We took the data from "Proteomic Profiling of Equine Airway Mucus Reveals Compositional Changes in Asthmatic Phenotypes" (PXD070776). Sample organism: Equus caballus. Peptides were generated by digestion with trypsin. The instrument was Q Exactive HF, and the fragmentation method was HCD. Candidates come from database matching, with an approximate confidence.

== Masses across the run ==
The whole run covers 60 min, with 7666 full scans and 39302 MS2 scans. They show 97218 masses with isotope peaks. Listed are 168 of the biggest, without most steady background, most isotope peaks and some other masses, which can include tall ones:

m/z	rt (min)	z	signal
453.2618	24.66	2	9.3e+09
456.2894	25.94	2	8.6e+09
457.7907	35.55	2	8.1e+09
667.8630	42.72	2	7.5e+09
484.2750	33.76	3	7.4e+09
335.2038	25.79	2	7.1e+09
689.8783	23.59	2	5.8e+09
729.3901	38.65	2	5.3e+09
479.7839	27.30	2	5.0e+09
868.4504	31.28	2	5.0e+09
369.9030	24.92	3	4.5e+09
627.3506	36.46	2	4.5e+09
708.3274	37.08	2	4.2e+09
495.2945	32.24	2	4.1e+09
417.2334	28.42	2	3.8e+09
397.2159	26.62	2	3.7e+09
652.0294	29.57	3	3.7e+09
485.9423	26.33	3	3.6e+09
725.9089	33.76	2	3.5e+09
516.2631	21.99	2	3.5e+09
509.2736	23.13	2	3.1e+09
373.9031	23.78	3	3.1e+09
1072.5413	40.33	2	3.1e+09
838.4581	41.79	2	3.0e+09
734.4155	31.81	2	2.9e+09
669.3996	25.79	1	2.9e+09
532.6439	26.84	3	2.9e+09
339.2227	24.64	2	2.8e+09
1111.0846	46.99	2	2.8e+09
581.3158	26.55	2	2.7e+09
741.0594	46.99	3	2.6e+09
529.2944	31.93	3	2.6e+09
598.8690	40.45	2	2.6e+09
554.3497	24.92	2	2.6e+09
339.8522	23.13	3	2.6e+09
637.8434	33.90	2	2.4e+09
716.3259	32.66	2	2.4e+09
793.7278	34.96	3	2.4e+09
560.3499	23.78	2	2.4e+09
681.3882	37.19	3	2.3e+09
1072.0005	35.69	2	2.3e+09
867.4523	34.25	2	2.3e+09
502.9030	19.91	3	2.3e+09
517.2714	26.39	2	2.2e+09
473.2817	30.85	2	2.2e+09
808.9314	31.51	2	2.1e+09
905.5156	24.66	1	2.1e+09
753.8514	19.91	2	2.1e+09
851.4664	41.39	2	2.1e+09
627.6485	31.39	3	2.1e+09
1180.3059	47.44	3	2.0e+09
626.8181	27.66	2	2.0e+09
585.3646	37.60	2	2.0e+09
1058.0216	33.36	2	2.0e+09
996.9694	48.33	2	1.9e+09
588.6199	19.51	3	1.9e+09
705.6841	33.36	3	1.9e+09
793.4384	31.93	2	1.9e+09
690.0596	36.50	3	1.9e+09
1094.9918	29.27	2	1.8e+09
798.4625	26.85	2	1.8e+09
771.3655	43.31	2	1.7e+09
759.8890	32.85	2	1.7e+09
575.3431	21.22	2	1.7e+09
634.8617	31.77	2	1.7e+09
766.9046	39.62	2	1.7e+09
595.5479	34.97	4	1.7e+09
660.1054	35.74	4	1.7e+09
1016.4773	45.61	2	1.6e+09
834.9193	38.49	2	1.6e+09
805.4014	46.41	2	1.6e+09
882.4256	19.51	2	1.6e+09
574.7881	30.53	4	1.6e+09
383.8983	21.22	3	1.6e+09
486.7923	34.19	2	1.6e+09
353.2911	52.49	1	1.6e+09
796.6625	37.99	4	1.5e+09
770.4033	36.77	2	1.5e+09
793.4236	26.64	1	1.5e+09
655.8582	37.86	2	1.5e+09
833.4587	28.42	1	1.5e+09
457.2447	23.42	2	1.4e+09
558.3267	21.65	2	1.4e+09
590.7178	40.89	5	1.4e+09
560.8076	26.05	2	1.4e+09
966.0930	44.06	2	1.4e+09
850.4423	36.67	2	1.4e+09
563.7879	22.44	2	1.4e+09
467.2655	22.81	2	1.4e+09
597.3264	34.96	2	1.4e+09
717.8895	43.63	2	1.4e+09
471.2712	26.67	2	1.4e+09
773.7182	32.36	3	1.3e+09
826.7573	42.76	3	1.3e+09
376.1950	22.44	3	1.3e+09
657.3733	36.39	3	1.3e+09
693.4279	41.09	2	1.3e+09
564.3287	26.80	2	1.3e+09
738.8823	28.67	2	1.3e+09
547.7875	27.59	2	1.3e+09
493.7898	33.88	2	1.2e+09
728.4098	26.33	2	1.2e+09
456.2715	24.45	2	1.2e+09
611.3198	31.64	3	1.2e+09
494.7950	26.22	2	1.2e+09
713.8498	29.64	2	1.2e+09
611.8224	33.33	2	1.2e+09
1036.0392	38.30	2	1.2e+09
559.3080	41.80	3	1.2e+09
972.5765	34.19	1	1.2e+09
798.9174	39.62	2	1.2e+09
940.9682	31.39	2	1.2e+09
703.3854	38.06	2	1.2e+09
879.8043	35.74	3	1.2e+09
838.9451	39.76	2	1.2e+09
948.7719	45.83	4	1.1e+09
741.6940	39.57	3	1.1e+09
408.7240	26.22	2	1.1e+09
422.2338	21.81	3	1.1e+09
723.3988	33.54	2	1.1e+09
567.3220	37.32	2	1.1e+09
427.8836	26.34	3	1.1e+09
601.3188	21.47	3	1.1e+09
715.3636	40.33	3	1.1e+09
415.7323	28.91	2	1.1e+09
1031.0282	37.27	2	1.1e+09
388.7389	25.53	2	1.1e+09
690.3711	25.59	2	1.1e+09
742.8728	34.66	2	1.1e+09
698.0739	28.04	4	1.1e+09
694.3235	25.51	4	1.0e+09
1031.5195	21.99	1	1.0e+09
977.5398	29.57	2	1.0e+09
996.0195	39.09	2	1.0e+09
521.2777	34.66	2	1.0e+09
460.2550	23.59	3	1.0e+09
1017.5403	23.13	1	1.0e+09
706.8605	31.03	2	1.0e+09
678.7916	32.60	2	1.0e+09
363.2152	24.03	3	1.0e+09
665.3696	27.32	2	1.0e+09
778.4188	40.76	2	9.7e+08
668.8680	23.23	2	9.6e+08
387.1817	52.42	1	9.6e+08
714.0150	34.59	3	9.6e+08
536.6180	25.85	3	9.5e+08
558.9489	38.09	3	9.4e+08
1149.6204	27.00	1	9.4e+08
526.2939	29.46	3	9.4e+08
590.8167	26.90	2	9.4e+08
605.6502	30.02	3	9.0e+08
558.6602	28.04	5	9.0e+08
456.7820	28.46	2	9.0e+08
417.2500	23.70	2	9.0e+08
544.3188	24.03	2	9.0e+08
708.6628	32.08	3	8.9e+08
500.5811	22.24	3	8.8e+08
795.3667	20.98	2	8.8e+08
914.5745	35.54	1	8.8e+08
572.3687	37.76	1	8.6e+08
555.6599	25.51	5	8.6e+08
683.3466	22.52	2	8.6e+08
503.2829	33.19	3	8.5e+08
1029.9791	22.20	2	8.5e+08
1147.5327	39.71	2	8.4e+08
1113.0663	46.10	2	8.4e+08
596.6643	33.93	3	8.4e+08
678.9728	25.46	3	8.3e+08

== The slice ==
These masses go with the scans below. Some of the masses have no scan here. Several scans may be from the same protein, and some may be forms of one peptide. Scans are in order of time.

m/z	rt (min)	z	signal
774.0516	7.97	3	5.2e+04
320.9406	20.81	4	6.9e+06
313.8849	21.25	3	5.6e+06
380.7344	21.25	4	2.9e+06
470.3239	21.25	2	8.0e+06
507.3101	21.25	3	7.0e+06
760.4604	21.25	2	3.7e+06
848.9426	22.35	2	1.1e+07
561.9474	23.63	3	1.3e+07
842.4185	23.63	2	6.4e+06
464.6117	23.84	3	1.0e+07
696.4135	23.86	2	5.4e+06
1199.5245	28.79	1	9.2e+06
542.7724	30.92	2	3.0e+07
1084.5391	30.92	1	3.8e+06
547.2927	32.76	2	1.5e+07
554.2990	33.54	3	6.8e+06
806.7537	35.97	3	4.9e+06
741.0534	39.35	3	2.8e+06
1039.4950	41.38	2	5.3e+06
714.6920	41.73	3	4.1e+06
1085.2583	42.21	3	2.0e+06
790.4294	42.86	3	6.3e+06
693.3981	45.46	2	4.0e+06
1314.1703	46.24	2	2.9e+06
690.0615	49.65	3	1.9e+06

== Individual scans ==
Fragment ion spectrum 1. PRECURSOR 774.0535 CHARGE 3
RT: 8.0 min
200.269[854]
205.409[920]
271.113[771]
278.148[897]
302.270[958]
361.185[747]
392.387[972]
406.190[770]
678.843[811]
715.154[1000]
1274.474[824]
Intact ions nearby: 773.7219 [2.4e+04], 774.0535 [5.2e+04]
Peak labels: no assignments
First choice: unassigned

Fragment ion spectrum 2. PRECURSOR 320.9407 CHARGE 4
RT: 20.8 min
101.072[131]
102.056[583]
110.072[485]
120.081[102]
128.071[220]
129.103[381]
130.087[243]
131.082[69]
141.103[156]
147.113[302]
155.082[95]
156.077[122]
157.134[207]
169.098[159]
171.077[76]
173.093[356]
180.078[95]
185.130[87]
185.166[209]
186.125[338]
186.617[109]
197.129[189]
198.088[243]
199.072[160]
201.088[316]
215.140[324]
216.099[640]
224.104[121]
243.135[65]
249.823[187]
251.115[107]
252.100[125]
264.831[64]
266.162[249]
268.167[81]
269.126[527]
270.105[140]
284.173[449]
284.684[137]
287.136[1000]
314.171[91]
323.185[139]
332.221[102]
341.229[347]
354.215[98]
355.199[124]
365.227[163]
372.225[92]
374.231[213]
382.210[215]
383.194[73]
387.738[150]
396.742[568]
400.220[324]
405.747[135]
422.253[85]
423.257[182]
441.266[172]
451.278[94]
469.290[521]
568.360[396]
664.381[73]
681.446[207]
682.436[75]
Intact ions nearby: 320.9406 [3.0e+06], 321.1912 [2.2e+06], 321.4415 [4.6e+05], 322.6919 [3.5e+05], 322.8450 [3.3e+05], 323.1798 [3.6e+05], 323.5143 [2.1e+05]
Peak labels:
a1	102.056
imm. H	110.072
y1-H2O	129.103
y1-NH3	130.087
y1	147.113
a2	215.140
b2	243.135
y6(3+)	266.162
y2	284.173
y4(2+)	284.684
y5(2+)	341.229
y4	568.360
y5	681.446
First choice: EIIEDIKRHK
Match probability: 80%
Protein: Phospholipid-transporting ATPase (ATP8A1, A0A9L0S0G4), if the peptide is right

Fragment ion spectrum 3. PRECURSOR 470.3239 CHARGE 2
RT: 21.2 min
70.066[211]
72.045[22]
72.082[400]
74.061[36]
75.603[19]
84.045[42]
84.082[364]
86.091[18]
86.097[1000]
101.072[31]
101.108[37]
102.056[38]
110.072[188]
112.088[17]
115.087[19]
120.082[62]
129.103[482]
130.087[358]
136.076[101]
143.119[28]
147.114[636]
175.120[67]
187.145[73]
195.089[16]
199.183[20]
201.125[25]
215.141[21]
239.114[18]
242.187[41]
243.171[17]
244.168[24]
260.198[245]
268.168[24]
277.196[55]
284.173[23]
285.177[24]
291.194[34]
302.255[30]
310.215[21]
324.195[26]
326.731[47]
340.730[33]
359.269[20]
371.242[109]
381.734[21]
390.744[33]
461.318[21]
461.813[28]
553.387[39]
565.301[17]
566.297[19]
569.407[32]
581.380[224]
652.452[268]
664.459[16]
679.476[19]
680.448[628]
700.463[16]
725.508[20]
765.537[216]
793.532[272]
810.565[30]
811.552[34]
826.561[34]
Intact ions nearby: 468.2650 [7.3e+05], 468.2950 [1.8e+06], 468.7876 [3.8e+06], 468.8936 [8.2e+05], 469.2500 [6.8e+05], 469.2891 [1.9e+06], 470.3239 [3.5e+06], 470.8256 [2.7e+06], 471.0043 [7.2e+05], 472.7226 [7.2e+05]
Peak labels:
imm. P	70.066
imm. V	72.082
imm. T	74.061
imm. K-NH3	84.082
imm. L/I	86.097
imm. K	101.108
imm. R-NH3	112.088
y1-H2O	129.103
y1-NH3	130.087
y1	147.114
a2	187.145
b2	215.141
y2-H2O	242.187
y2-NH3	243.171
y2	260.198
b5(2+)	291.194
PLV internal	310.215
b6(2+)	340.730
y3	359.269
b3	371.242
prec-H2O(2+)	461.318
prec-NH3(2+)	461.813
a5	553.387
y5	569.407
b5	581.380
a6	652.452
b6	680.448
y6	725.508
a7	765.537
b7	793.532
y7	826.561
First choice: LTRPLVLK
Match probability: 99%
Protein: Copine-3 (CPNE3, A0A3Q2LMR5)

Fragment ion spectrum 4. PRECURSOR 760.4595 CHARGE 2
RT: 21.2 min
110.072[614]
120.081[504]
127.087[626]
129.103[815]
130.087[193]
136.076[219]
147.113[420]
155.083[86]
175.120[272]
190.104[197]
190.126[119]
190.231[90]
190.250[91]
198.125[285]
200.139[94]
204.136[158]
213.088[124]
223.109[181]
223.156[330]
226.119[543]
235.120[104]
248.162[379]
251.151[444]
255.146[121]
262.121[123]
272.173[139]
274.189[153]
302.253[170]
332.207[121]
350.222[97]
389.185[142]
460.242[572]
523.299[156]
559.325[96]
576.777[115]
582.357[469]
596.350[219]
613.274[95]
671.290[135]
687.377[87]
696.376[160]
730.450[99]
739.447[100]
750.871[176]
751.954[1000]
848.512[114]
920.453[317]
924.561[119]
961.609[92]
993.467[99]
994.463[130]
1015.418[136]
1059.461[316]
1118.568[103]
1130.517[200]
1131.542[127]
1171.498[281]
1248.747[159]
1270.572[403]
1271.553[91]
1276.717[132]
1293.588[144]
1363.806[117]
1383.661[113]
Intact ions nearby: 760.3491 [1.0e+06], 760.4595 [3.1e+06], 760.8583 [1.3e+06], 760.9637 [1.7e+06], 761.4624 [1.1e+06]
Peak labels:
y1	175.120
y2-NH3	255.146
y2	272.173
y10(2+)	582.357
y5	596.350
prec-NH3(2+)	751.954
y7-NH3	848.512
b8	924.561
y8-NH3	961.609
b11	1248.747
First choice: KVENALIRPINPR
Match probability: 90%
Protein: Vitamin K-dependent protein S (PROS1, A0A3Q2HAN3)
Probably mixed in: HLVGVC(cam)YTEDEAK, charge 2, m/z 760.86; its peaks: y1 147.113, b2 251.151, b3 350.222, y10 1171.498, y11 1270.572, y12 1383.661

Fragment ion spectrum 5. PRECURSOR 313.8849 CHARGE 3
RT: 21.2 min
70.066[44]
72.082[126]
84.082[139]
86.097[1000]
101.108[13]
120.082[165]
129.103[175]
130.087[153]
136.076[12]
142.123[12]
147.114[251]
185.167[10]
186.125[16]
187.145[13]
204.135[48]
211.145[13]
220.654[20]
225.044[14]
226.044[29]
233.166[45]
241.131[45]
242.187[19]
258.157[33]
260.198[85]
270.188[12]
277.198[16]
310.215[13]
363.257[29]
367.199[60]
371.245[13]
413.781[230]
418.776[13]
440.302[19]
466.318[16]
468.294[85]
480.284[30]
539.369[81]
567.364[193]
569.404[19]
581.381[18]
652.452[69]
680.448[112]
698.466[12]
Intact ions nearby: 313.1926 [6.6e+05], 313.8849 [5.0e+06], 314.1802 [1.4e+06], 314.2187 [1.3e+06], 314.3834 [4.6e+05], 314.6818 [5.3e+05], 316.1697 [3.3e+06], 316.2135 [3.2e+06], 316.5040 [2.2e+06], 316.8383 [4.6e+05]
Same neutral mass as scan 3, in a different charge state and at about the same time. The peaks in common include scan 3's b3, b5, b6, y1, y2 and y5.
Peak labels:
imm. P	70.066
imm. V	72.082
imm. K-NH3	84.082
imm. L/I	86.097
imm. K	101.108
y1-H2O	129.103
y1-NH3	130.087
y1	147.114
b3(2+)	186.125
a2	187.145
PL internal	211.145
y2-H2O	242.187
TR internal	258.157
y2	260.198
PLV internal	310.215
y6(2+)	363.257
b3	371.245
y7(2+)	413.781
a4	440.302
RPLV internal	466.318
b4	468.294
y5	569.404
b5	581.381
a6	652.452
b6	680.448
First choice: LTRPLVLK
Match probability: 99%
Protein: Copine-3 (CPNE3, A0A3Q2LMR5)

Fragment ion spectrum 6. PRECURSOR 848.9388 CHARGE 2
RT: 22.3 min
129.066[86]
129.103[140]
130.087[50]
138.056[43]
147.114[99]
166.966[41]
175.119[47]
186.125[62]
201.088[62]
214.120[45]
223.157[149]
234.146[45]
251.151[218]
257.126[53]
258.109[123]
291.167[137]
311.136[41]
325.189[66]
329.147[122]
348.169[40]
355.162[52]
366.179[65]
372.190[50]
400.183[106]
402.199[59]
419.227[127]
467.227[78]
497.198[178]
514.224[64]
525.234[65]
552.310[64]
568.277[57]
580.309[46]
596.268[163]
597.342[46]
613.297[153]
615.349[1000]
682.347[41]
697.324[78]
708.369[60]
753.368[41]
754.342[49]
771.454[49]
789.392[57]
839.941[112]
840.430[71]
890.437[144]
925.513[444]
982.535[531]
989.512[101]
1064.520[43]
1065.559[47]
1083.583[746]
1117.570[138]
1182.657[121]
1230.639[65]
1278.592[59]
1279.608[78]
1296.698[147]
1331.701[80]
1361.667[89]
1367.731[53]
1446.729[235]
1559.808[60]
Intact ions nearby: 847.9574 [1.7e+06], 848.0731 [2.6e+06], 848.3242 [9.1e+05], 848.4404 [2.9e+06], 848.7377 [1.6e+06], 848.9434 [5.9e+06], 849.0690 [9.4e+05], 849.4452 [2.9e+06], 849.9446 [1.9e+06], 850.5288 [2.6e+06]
Peak labels:
y1	175.119
a2	223.157
b2	251.151
AQE-H2O internal	311.136
AQE internal	329.147
b3-H2O	348.169
b3	366.179
AQEA internal	400.183
b4	467.227
b5	580.309
b6	708.369
b14-NH3(2+)	753.368
y7	789.392
prec-H2O(2+)	839.941
prec-NH3(2+)	840.430
y8	890.437
y9	989.512
y10	1117.570
y11	1230.639
y12	1331.701
y13	1446.729
y14	1559.808
First choice: HLDTLQVTAQEAQSR
Match probability: 99%
Protein: Dehydrogenase/reductase 1 (DHRS1, F6Q1B4)

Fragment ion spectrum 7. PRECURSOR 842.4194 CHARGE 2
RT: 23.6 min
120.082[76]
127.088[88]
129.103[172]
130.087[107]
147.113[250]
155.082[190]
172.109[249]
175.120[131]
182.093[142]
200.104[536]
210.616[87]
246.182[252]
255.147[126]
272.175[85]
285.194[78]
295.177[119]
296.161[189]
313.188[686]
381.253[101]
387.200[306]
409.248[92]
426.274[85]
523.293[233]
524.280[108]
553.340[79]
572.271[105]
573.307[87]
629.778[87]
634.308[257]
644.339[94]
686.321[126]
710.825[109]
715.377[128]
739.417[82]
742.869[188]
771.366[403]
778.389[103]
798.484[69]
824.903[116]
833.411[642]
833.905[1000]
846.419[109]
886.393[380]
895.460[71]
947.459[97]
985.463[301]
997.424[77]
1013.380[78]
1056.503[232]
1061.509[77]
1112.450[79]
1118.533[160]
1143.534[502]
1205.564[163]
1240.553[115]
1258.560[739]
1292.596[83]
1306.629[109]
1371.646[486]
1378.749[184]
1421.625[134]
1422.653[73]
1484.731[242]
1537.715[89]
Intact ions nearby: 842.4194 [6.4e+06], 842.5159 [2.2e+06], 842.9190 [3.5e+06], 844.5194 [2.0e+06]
Peak labels:
y1-H2O	129.103
y1-NH3	130.087
y1	147.113
a2	172.109
b2-H2O	182.093
b2	200.104
y2	246.182
a3	285.194
b3-H2O	295.177
b3-NH3	296.161
b3	313.188
b4-NH3	409.248
b4	426.274
b5-H2O	523.293
y11(2+)	572.271
y12(2+)	629.778
y6	634.308
y13(2+)	686.321
b14-H2O(2+)	710.825
y14(2+)	742.869
y7	771.366
y15(2+)	778.389
prec-H2O(2+)	833.411
prec-NH3(2+)	833.905
y8	886.393
b9-H2O	895.460
y9	985.463
y10	1056.503
y11	1143.534
y12-H2O	1240.553
y12	1258.560
y13	1371.646
b14-NH3	1421.625
y14	1484.731
b15	1537.715
First choice: QALLDSAVDHGSDEVK
Match probability: 99%
Protein: T-complex protein 1 subunit beta (CCT2, A0A3Q2GXR2)

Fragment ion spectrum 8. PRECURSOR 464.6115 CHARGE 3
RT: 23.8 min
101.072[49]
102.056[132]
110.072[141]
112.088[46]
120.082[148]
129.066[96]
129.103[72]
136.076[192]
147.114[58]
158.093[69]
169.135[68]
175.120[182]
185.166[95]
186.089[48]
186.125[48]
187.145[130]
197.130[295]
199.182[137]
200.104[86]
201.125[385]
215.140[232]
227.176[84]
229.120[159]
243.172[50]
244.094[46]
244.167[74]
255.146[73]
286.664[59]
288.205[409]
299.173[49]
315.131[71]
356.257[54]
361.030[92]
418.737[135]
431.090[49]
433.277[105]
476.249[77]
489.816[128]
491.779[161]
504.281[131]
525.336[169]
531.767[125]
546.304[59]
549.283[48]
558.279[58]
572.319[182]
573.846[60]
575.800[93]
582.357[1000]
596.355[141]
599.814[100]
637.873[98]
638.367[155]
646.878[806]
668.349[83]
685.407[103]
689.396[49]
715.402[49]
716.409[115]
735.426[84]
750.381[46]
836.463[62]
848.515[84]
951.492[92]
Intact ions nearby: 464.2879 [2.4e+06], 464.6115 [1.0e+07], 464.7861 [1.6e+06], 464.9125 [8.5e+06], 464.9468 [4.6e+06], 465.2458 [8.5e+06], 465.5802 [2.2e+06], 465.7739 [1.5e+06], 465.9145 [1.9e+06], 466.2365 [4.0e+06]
Compared with scan 4, this peptide measures about 128.09 Da lighter. Recurring here: scan 4's y1, y5 and y10(2+).
Peak labels:
imm. E	102.056
imm. R-NH3	112.088
y1-NH3	158.093
y1	175.120
NA internal	186.089
LI-CO internal	199.182
a2	201.125
LI internal	227.176
b2	229.120
EN internal	244.094
y2-NH3	255.146
NAL internal	299.173
ENA internal	315.131
y7(2+)	433.277
y8(2+)	489.816
y9(2+)	525.336
y10-NH3(2+)	573.846
y10(2+)	582.357
y5	596.355
y11-H2O(2+)	637.873
y11-NH3(2+)	638.367
y11(2+)	646.878
y6-NH3	735.426
y7-NH3	848.515
First choice: VENALIRPINPR
Match probability: 99%
Protein: Vitamin K-dependent protein S (PROS1, A0A3Q2HAN3)

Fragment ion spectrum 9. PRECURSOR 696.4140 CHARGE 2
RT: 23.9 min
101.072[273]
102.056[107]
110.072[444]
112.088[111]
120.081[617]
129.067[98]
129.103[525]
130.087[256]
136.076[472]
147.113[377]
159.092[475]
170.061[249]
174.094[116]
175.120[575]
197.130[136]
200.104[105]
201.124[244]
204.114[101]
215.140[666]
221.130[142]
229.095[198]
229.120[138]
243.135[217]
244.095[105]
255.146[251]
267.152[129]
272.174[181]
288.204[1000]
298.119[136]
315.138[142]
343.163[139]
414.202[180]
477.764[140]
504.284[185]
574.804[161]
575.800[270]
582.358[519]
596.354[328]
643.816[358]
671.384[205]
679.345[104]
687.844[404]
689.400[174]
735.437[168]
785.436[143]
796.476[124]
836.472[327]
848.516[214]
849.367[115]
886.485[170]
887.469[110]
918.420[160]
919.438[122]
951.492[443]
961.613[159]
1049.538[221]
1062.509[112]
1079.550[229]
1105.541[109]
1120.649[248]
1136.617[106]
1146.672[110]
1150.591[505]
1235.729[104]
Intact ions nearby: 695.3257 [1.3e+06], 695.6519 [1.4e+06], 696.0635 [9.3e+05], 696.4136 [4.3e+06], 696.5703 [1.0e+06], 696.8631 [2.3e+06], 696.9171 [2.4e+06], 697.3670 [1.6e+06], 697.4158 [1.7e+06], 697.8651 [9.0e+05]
The same neutral mass as scan 8, in a different charge state and at about the same time. The peaks in common include scan 8's b2, y1, y5 and y10(2+).
Peak labels:
imm. E	102.056
imm. R-NH3	112.088
y1	175.120
a2	201.124
b2	229.120
y2-NH3	255.146
y2	272.174
b3	343.163
b4	414.202
y10(2+)	582.358
y5	596.354
y6-NH3	735.437
b7	796.476
y7-NH3	848.516
b10	1120.649
y10-NH3	1146.672
First choice: VENALIRPINPR
Match probability: 99%
Protein: Vitamin K-dependent protein S (PROS1, A0A3Q2HAN3)

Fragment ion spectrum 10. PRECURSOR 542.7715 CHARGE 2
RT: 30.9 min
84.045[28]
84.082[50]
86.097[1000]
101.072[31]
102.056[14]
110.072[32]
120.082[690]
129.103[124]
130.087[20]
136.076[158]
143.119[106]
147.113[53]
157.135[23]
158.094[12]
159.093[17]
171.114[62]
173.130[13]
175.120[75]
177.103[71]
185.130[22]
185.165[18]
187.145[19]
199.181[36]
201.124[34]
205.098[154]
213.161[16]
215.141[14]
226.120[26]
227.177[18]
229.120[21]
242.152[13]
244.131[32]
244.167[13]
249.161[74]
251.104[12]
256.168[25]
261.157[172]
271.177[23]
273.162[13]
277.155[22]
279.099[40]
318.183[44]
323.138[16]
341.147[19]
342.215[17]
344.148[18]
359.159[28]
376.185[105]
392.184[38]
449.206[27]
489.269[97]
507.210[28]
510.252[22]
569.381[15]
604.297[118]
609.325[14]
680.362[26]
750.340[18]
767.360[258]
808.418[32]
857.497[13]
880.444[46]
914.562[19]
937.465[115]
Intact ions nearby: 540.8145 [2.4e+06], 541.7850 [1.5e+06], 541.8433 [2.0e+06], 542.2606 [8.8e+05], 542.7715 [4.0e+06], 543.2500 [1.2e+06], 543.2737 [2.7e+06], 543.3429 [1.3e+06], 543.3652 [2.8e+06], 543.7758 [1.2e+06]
Peak labels:
imm. K-NH3	84.082
imm. L/I	86.097
imm. F	120.082
y1-H2O	129.103
y1-NH3	130.087
imm. Y	136.076
GI-CO internal	143.119
y1	147.113
GI internal	171.114
a2	177.103
DI-CO internal	201.124
b2	205.098
DI internal	229.120
y2-NH3	244.131
YD-CO internal	251.104
y2	261.157
YD internal	279.099
b3	318.183
DID internal	344.148
y3-NH3	359.159
y3	376.185
IYD internal	392.184
GIYD internal	449.206
y4	489.269
YDID internal	507.210
y5	604.297
y6-NH3	750.340
y6	767.360
y7	880.444
y8	937.465
First choice: FGIYDIDNK
Match probability: 99%
Protein: Copine-3 (CPNE3, A0A3Q2LMR5)
Probably mixed in: YLQAVGMFR, charge 2, m/z 542.79; its peaks: y1 175.120, b2 277.155, y4 510.252, y5 609.325, y6 680.362, y7 808.418

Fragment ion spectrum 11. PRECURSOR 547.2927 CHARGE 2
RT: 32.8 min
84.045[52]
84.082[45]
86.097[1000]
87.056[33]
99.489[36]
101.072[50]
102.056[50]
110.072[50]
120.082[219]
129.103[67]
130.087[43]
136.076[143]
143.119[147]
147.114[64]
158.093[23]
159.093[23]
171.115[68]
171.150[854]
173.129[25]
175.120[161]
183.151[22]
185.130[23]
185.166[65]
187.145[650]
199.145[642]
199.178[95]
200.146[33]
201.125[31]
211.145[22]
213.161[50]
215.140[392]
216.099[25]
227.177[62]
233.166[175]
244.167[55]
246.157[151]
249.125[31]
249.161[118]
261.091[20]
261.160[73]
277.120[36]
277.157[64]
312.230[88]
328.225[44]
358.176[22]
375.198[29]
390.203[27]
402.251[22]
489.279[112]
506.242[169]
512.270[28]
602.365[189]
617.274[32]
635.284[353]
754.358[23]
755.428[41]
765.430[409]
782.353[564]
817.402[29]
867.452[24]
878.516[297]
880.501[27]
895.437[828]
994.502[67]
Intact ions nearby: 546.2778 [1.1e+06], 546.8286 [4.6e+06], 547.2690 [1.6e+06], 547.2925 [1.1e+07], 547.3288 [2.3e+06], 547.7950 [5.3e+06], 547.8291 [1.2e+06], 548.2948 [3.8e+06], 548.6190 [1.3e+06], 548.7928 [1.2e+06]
Peak labels:
imm. E-H2O	84.045
imm. L/I	86.097
imm. E	102.056
imm. F	120.082
y1-NH3	158.093
a2	171.150
y1	175.120
VL-CO internal	185.166
b2	199.145
b2 isotope	200.146
VL internal	213.161
LF-CO internal	233.166
y2	246.157
FE-CO internal	249.125
EM internal	261.091
LF internal	261.160
FE internal	277.120
b3	312.230
y3-NH3	358.176
y3	375.198
LFE internal	390.203
y4	506.242
y5-H2O	617.274
y5	635.284
y6	782.353
y7	895.437
y8	994.502
First choice: VVLFEMEAR
Match probability: 99%
Protein: Copine-3 (CPNE3, A0A3Q2LMR5)

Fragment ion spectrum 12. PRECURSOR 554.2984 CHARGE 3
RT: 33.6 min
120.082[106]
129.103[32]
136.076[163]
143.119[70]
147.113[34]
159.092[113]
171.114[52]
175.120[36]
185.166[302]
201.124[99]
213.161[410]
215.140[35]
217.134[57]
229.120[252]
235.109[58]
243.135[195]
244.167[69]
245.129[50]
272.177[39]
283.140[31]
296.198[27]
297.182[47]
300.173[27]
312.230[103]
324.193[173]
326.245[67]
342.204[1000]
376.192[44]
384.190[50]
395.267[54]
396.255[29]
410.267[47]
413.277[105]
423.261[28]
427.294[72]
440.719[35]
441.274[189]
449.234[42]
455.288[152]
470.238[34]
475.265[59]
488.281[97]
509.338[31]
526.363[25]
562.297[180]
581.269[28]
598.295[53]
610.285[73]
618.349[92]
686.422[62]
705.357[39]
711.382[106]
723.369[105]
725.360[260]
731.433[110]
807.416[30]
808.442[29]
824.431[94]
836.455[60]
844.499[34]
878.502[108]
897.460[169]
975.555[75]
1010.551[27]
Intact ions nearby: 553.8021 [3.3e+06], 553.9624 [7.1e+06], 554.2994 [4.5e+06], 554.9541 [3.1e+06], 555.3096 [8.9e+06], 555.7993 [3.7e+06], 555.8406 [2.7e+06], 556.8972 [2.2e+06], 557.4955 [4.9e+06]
Peak labels:
imm. F	120.082
y1-H2O	129.103
imm. Y	136.076
y1	147.113
y6-H2O	705.357
y6	723.369
b7-H2O	807.416
y7	836.455
First choice: KSGK(cam)GFYIYQEGVK
Match probability: 20%
Other candidates: K(cam)SGKGFYIYQEGVK (confidence 15%)
Localization is not certain.
Protein: Trifunctional enzyme subunit alpha, mitochondrial (HADHA, F6TVY8), if the peptide is right

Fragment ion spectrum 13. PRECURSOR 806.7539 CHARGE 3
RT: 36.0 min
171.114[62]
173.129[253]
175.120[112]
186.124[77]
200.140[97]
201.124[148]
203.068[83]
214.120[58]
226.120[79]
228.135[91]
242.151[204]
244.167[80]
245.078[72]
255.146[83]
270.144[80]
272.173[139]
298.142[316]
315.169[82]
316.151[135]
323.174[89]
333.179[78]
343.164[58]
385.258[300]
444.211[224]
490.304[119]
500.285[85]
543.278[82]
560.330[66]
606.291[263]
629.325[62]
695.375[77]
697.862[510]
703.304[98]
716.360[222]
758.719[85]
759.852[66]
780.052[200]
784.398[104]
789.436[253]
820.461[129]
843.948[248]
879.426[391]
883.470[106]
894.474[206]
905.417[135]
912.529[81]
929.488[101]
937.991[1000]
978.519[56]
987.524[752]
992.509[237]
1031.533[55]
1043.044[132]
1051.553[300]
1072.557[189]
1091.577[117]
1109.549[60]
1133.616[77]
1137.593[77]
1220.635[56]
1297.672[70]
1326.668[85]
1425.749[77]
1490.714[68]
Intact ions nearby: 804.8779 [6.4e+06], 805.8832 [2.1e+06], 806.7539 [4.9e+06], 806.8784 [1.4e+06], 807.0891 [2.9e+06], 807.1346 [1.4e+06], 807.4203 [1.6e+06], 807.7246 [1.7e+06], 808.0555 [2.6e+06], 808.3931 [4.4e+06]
Peak labels:
SL-CO internal	173.129
y1	175.120
QV-CO internal	200.140
SL internal	201.124
b2	203.068
QV internal	228.135
LQ internal	242.151
ED internal	245.078
y2-NH3	255.146
y2	272.173
b3-H2O	298.142
y5(2+)	315.169
b3	316.151
y3	385.258
b4	444.211
y4	500.285
b5	543.278
y5	629.325
y6	716.360
y14(2+)	843.948
y7	879.426
y15(2+)	894.474
y16(2+)	937.991
y17-H2O(2+)	978.519
y17(2+)	987.524
y8	992.509
y18-NH3(2+)	1043.044
y18(2+)	1051.553
y9	1091.577
b12	1326.668
b13	1425.749
First choice: DSLQVSTPLRNN(deam)VIYSEDLPR selected as M+1
Match probability: 45%
Other candidates: DSLQVSTPLRN(deam)NVIYSEDLPR selected as M+1 (confidence 40%)
Protein: Vitamin K-dependent protein S (PROS1, A0A3Q2HAN3)

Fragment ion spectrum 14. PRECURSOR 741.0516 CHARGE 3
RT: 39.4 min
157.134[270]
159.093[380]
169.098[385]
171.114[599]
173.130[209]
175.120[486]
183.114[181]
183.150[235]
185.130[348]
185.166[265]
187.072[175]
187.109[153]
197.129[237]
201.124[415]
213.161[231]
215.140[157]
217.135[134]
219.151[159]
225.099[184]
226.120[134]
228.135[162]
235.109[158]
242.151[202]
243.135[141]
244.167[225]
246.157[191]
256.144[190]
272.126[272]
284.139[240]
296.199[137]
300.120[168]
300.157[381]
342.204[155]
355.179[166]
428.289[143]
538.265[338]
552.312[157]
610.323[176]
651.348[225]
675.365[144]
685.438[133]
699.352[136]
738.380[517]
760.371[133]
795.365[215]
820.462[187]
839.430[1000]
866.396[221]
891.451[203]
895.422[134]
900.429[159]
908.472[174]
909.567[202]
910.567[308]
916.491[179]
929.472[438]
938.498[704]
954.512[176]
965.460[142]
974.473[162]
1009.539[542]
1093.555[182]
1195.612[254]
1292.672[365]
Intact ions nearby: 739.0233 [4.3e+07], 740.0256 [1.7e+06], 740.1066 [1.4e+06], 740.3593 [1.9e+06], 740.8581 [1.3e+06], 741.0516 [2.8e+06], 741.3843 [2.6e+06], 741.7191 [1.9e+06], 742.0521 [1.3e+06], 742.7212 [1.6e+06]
Peak labels:
a2	157.134
imm. W	159.093
y1	175.120
b2	185.130
y2	246.157
APW internal	355.179
y4	538.265
b6-H2O	552.312
y5	651.348
y6	738.380
y7	839.430
b10	929.472
y8	938.498
y9	1009.539
y10	1195.612
y11	1292.672
First choice: AILQSGSSNAPWAVTSLYEAR
Match probability: 99%
Protein: Cholinesterase (BCHE, P81908)

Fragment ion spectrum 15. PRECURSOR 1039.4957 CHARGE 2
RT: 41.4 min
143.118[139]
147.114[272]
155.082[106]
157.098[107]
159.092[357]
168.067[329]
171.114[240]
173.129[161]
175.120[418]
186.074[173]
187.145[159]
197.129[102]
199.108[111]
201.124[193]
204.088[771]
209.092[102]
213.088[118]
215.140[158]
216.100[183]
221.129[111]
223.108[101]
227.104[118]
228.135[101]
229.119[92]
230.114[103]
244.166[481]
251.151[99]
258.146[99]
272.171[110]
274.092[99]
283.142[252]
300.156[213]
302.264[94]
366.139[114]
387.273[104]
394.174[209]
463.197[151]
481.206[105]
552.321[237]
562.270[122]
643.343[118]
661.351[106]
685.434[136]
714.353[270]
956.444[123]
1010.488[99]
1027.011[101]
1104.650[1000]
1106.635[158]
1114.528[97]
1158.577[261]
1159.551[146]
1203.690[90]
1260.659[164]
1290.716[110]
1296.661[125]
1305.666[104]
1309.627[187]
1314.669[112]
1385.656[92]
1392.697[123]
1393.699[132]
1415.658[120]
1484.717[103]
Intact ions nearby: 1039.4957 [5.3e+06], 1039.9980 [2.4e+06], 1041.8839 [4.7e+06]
Peak labels: no assignments
First choice: unassigned

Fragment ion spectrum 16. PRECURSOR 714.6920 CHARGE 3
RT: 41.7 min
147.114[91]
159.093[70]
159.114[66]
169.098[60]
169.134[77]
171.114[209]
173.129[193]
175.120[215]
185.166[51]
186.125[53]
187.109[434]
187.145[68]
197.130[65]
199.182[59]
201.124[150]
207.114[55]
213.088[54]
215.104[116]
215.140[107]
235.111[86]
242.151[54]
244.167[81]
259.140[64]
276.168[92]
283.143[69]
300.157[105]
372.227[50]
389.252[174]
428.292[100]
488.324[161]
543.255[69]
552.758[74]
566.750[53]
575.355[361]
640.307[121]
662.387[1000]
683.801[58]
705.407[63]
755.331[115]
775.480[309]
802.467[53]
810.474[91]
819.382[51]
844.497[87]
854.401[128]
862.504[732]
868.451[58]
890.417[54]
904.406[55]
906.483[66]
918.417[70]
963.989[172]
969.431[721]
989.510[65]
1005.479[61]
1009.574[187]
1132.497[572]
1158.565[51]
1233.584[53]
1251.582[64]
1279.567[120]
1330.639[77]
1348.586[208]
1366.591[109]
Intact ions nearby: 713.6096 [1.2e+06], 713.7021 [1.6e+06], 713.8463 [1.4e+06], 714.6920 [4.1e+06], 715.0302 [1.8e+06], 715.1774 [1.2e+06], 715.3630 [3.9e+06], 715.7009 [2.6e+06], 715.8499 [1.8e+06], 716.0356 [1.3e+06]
Peak labels:
PV-CO internal	169.134
SL-CO internal	173.129
y1	175.120
y3-H2O(2+)	186.125
a2	187.109
LT-CO internal	187.145
PV internal	197.130
SL internal	201.124
FS-CO internal	207.114
b2	215.104
LT internal	215.140
FS internal	235.111
y2-NH3	259.140
y2	276.168
y3-NH3	372.227
y3	389.252
y4	488.324
b5	543.255
b10(2+)	566.750
y5	575.355
b6	640.307
y6	662.387
b12(2+)	683.801
y7	775.480
y8-H2O	844.497
b8	854.401
y8	862.504
y16(2+)	906.483
y17(2+)	963.989
b9	969.431
y9	1009.574
b10	1132.497
b11	1279.567
b12-H2O	1348.586
b12	1366.591
First choice: DVDGRPVDDYFSLSSVLTR selected as M+1
Match probability: 99%
Protein: Dehydrogenase/reductase 1 (DHRS1, F6Q1B4)

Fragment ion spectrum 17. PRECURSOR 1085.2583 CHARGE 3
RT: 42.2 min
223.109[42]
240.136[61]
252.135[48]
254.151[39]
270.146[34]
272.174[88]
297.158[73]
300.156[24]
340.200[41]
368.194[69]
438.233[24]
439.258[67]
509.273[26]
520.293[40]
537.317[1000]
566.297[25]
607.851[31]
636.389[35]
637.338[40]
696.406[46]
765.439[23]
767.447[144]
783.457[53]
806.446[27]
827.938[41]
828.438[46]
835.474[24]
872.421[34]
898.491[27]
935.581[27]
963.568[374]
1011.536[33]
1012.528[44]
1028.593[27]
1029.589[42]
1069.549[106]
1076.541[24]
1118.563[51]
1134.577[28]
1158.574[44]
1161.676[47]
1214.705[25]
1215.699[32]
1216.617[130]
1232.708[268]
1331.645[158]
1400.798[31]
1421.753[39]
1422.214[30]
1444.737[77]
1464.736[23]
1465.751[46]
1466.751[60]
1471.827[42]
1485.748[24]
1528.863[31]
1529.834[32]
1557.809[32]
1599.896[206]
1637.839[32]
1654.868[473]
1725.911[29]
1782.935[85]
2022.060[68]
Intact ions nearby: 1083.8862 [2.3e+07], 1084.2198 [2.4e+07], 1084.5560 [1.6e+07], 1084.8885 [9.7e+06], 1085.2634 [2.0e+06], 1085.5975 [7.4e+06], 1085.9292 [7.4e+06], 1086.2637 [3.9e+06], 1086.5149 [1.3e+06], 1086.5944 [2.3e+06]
Peak labels:
PAA internal	240.136
PTA-H2O internal	252.135
PTA internal	270.146
y2	272.174
PAAG internal	297.158
PAAGA internal	368.194
PLLD internal	439.258
PTAPAA internal	509.273
y5-NH3	520.293
y5	537.317
b14-H2O(2+)	607.851
y6	636.389
b8	696.406
b9	767.447
y7	783.457
y15(2+)	827.938
y15(2+) isotope	828.438
y8	898.491
b11	963.568
y20(2+)	1011.536
y9	1012.528
y10	1069.549
b13	1161.676
b14-H2O	1214.705
b14-H2O isotope	1215.699
y11	1216.617
b14	1232.708
y12	1331.645
b16	1400.798
y13	1444.737
b17	1471.827
b18	1528.863
y14	1557.809
b19	1599.896
y15-NH3	1637.839
y15	1654.868
y16	1725.911
y17	1782.935
y20	2022.060
First choice: KPAAGLSAAPVPTAPAAGAPLLDFGNDFVPPAPR
Match probability: 99%
Protein: Reticulon (RTN4, F6VFB4)

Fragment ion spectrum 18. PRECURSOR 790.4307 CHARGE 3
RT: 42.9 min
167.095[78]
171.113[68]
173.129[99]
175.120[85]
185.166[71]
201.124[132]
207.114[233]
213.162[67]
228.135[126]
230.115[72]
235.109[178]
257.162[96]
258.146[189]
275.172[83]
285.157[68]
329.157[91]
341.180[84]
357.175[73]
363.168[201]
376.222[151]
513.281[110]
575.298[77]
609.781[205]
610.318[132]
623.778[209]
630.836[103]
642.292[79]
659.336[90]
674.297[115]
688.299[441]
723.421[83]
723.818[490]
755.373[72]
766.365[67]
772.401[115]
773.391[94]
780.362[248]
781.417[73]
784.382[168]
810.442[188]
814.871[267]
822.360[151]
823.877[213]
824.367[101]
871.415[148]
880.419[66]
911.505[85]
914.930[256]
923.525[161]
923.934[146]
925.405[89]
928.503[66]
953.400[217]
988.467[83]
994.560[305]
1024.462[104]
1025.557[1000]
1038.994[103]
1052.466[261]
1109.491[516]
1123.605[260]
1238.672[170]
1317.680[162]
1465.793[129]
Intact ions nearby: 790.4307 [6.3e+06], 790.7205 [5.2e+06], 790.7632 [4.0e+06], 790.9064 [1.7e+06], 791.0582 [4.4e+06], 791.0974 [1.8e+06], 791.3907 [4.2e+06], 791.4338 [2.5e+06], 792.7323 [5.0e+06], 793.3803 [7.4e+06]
Peak labels:
y1	175.120
a2	207.114
b2	235.109
QID internal	357.175
b3	363.168
y8(2+)	513.281
b7-H2O	773.391
y7	928.503
y8	1025.557
y10	1238.672
y12	1465.793
First choice: AYQIDTVINLNVPFEVIQHR
Match probability: 90%
Protein: GTP:AMP phosphotransferase AK3, mitochondrial (AK3, A0A5F5PGT1)

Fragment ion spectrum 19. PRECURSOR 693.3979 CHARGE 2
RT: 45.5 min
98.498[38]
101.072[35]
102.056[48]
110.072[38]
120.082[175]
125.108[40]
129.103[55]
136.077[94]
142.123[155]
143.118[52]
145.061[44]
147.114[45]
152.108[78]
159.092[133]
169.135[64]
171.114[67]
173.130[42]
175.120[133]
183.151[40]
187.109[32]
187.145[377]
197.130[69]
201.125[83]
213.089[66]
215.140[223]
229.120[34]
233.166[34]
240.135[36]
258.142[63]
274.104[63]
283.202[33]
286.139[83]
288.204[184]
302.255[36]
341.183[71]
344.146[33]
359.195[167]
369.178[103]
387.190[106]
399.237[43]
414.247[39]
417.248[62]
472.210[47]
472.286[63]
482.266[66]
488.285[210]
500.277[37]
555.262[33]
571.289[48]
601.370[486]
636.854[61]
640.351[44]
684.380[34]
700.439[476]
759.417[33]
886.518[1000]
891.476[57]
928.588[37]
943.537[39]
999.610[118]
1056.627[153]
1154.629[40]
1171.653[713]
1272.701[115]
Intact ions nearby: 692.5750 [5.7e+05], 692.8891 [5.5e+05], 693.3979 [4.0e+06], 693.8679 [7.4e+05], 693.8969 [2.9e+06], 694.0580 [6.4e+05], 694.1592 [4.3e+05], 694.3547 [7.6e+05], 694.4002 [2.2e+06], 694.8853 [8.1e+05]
Peak labels:
imm. E	102.056
GI-CO internal	143.118
imm. W	159.092
GI internal	171.114
y1	175.120
a2	187.145
b2-H2O	197.130
b2	215.140
TN(deam)G internal	274.104
N(deam)GI internal	286.139
y2	288.204
a4	359.195
b4-H2O	369.178
b4	387.190
y3-H2O	399.237
y3	417.248
b5-H2O	482.266
y4	488.285
b5	500.277
y5	601.370
y11(2+)	636.854
y6	700.439
y7	886.518
y8	999.610
y9	1056.627
y10-NH3	1154.629
y10	1171.653
y11	1272.701
First choice: LTN(deam)GIWVLAELR
Match probability: 99%
Protein: AP complex subunit beta (AP1B1, A0A9L0TQP3)

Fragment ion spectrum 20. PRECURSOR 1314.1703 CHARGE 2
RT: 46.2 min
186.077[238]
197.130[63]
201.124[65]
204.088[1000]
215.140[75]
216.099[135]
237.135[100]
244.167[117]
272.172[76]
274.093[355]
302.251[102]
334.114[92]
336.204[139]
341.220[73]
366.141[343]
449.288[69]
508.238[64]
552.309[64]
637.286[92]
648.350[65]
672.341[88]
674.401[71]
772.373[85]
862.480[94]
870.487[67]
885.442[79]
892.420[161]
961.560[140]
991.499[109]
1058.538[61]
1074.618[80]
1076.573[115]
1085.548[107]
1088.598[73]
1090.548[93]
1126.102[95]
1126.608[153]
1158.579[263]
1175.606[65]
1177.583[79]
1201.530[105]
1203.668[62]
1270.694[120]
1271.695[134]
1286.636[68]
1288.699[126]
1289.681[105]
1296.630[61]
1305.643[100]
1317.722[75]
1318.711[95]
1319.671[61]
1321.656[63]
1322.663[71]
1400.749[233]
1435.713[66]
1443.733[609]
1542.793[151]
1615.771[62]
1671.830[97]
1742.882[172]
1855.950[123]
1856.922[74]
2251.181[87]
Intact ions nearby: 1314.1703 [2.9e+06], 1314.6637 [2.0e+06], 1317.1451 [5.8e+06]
Peak labels:
y4-NH3	508.238
y5	672.341
b7	772.373
b8	885.442
y7	892.420
y8	991.499
b10	1085.548
y9	1090.548
prec-NH3(2+)	1305.643
y12	1443.733
y13	1542.793
y14	1671.830
y15	1742.882
y16	1855.950
First choice: EALAQC(cam)VLAEVPQQVVGYFNTYK
Match probability: 90%
Protein: Copine-3 (CPNE3, A0A3Q2LMR5)

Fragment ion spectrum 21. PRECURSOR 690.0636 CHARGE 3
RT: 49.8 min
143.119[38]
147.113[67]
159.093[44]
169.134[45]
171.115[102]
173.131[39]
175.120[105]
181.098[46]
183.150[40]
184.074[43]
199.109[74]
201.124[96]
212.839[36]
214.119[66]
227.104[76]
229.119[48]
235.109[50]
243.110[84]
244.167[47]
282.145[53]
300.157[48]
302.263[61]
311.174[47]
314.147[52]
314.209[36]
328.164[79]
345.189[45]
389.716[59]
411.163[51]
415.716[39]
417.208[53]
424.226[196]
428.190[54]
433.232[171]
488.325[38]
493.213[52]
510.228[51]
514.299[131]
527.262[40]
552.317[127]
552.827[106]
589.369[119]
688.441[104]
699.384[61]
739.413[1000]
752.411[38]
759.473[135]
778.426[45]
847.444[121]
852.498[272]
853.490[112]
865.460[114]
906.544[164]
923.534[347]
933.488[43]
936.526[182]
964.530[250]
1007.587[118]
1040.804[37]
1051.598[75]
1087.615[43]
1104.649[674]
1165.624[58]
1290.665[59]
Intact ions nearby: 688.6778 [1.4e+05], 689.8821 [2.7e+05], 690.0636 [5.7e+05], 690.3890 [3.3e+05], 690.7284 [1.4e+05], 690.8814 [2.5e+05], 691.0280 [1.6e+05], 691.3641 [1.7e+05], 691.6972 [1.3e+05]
Peak labels: no assignments
First choice: unknown

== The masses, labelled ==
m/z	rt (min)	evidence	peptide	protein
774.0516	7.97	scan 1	unassigned	-
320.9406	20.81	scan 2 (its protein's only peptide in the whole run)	EIIEDIKRHK (uncertain)	ATP8A1, if the peptide is right (rests on one peptide)
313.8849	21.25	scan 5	LTRPLVLK	CPNE3
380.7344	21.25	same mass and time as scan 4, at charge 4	KVENALIRPINPR	PROS1
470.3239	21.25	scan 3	LTRPLVLK	CPNE3
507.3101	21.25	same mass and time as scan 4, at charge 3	KVENALIRPINPR	PROS1
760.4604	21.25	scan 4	KVENALIRPINPR	PROS1
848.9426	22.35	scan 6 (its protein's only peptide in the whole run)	HLDTLQVTAQEAQSR	DHRS1 (rests on one peptide)
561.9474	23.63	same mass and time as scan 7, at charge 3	QALLDSAVDHGSDEVK	CCT2
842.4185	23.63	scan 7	QALLDSAVDHGSDEVK	CCT2
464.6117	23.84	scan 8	VENALIRPINPR	PROS1
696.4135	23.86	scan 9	VENALIRPINPR	PROS1
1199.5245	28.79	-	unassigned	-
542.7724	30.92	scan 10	FGIYDIDNK	CPNE3
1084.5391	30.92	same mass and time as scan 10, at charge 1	FGIYDIDNK	CPNE3
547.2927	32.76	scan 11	VVLFEMEAR	CPNE3
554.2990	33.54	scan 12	KSGK(cam)GFYIYQEGVK (only a guess)	HADHA, if the peptide is right
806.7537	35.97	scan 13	DSLQVSTPLRNN(deam)VIYSEDLPR selected as M+1 (uncertain)	PROS1
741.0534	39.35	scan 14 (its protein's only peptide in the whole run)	AILQSGSSNAPWAVTSLYEAR	BCHE (rests on one peptide)
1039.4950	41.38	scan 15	unassigned	-
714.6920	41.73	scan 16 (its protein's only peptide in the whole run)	DVDGRPVDDYFSLSSVLTR selected as M+1	DHRS1 (rests on one peptide)
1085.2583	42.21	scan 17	KPAAGLSAAPVPTAPAAGAPLLDFGNDFVPPAPR	RTN4
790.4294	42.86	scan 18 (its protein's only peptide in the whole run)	AYQIDTVINLNVPFEVIQHR	AK3 (rests on one peptide)
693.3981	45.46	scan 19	LTN(deam)GIWVLAELR	AP1B1
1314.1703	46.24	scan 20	EALAQC(cam)VLAEVPQQVVGYFNTYK	CPNE3
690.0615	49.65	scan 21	unassigned	-

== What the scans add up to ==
- Scans 3, 5, 10, 11 and 20: 4 peptides of Copine-3 (CPNE3, A0A3Q2LMR5). These scans cover residues 77-85, 111-118, 140-148 and 501-523 of its 533 residues.
- Scans 4, 8, 9 and 13: 3 peptides of Vitamin K-dependent protein S (PROS1, A0A3Q2HAN3). These scans cover residues 670-682 and 818-838 of its 912 residues.
- Scans 6 and 16: 2 peptides of Dehydrogenase/reductase 1 (DHRS1, F6Q1B4). These scans cover residues 40-54 and 318-336 of its 365 residues.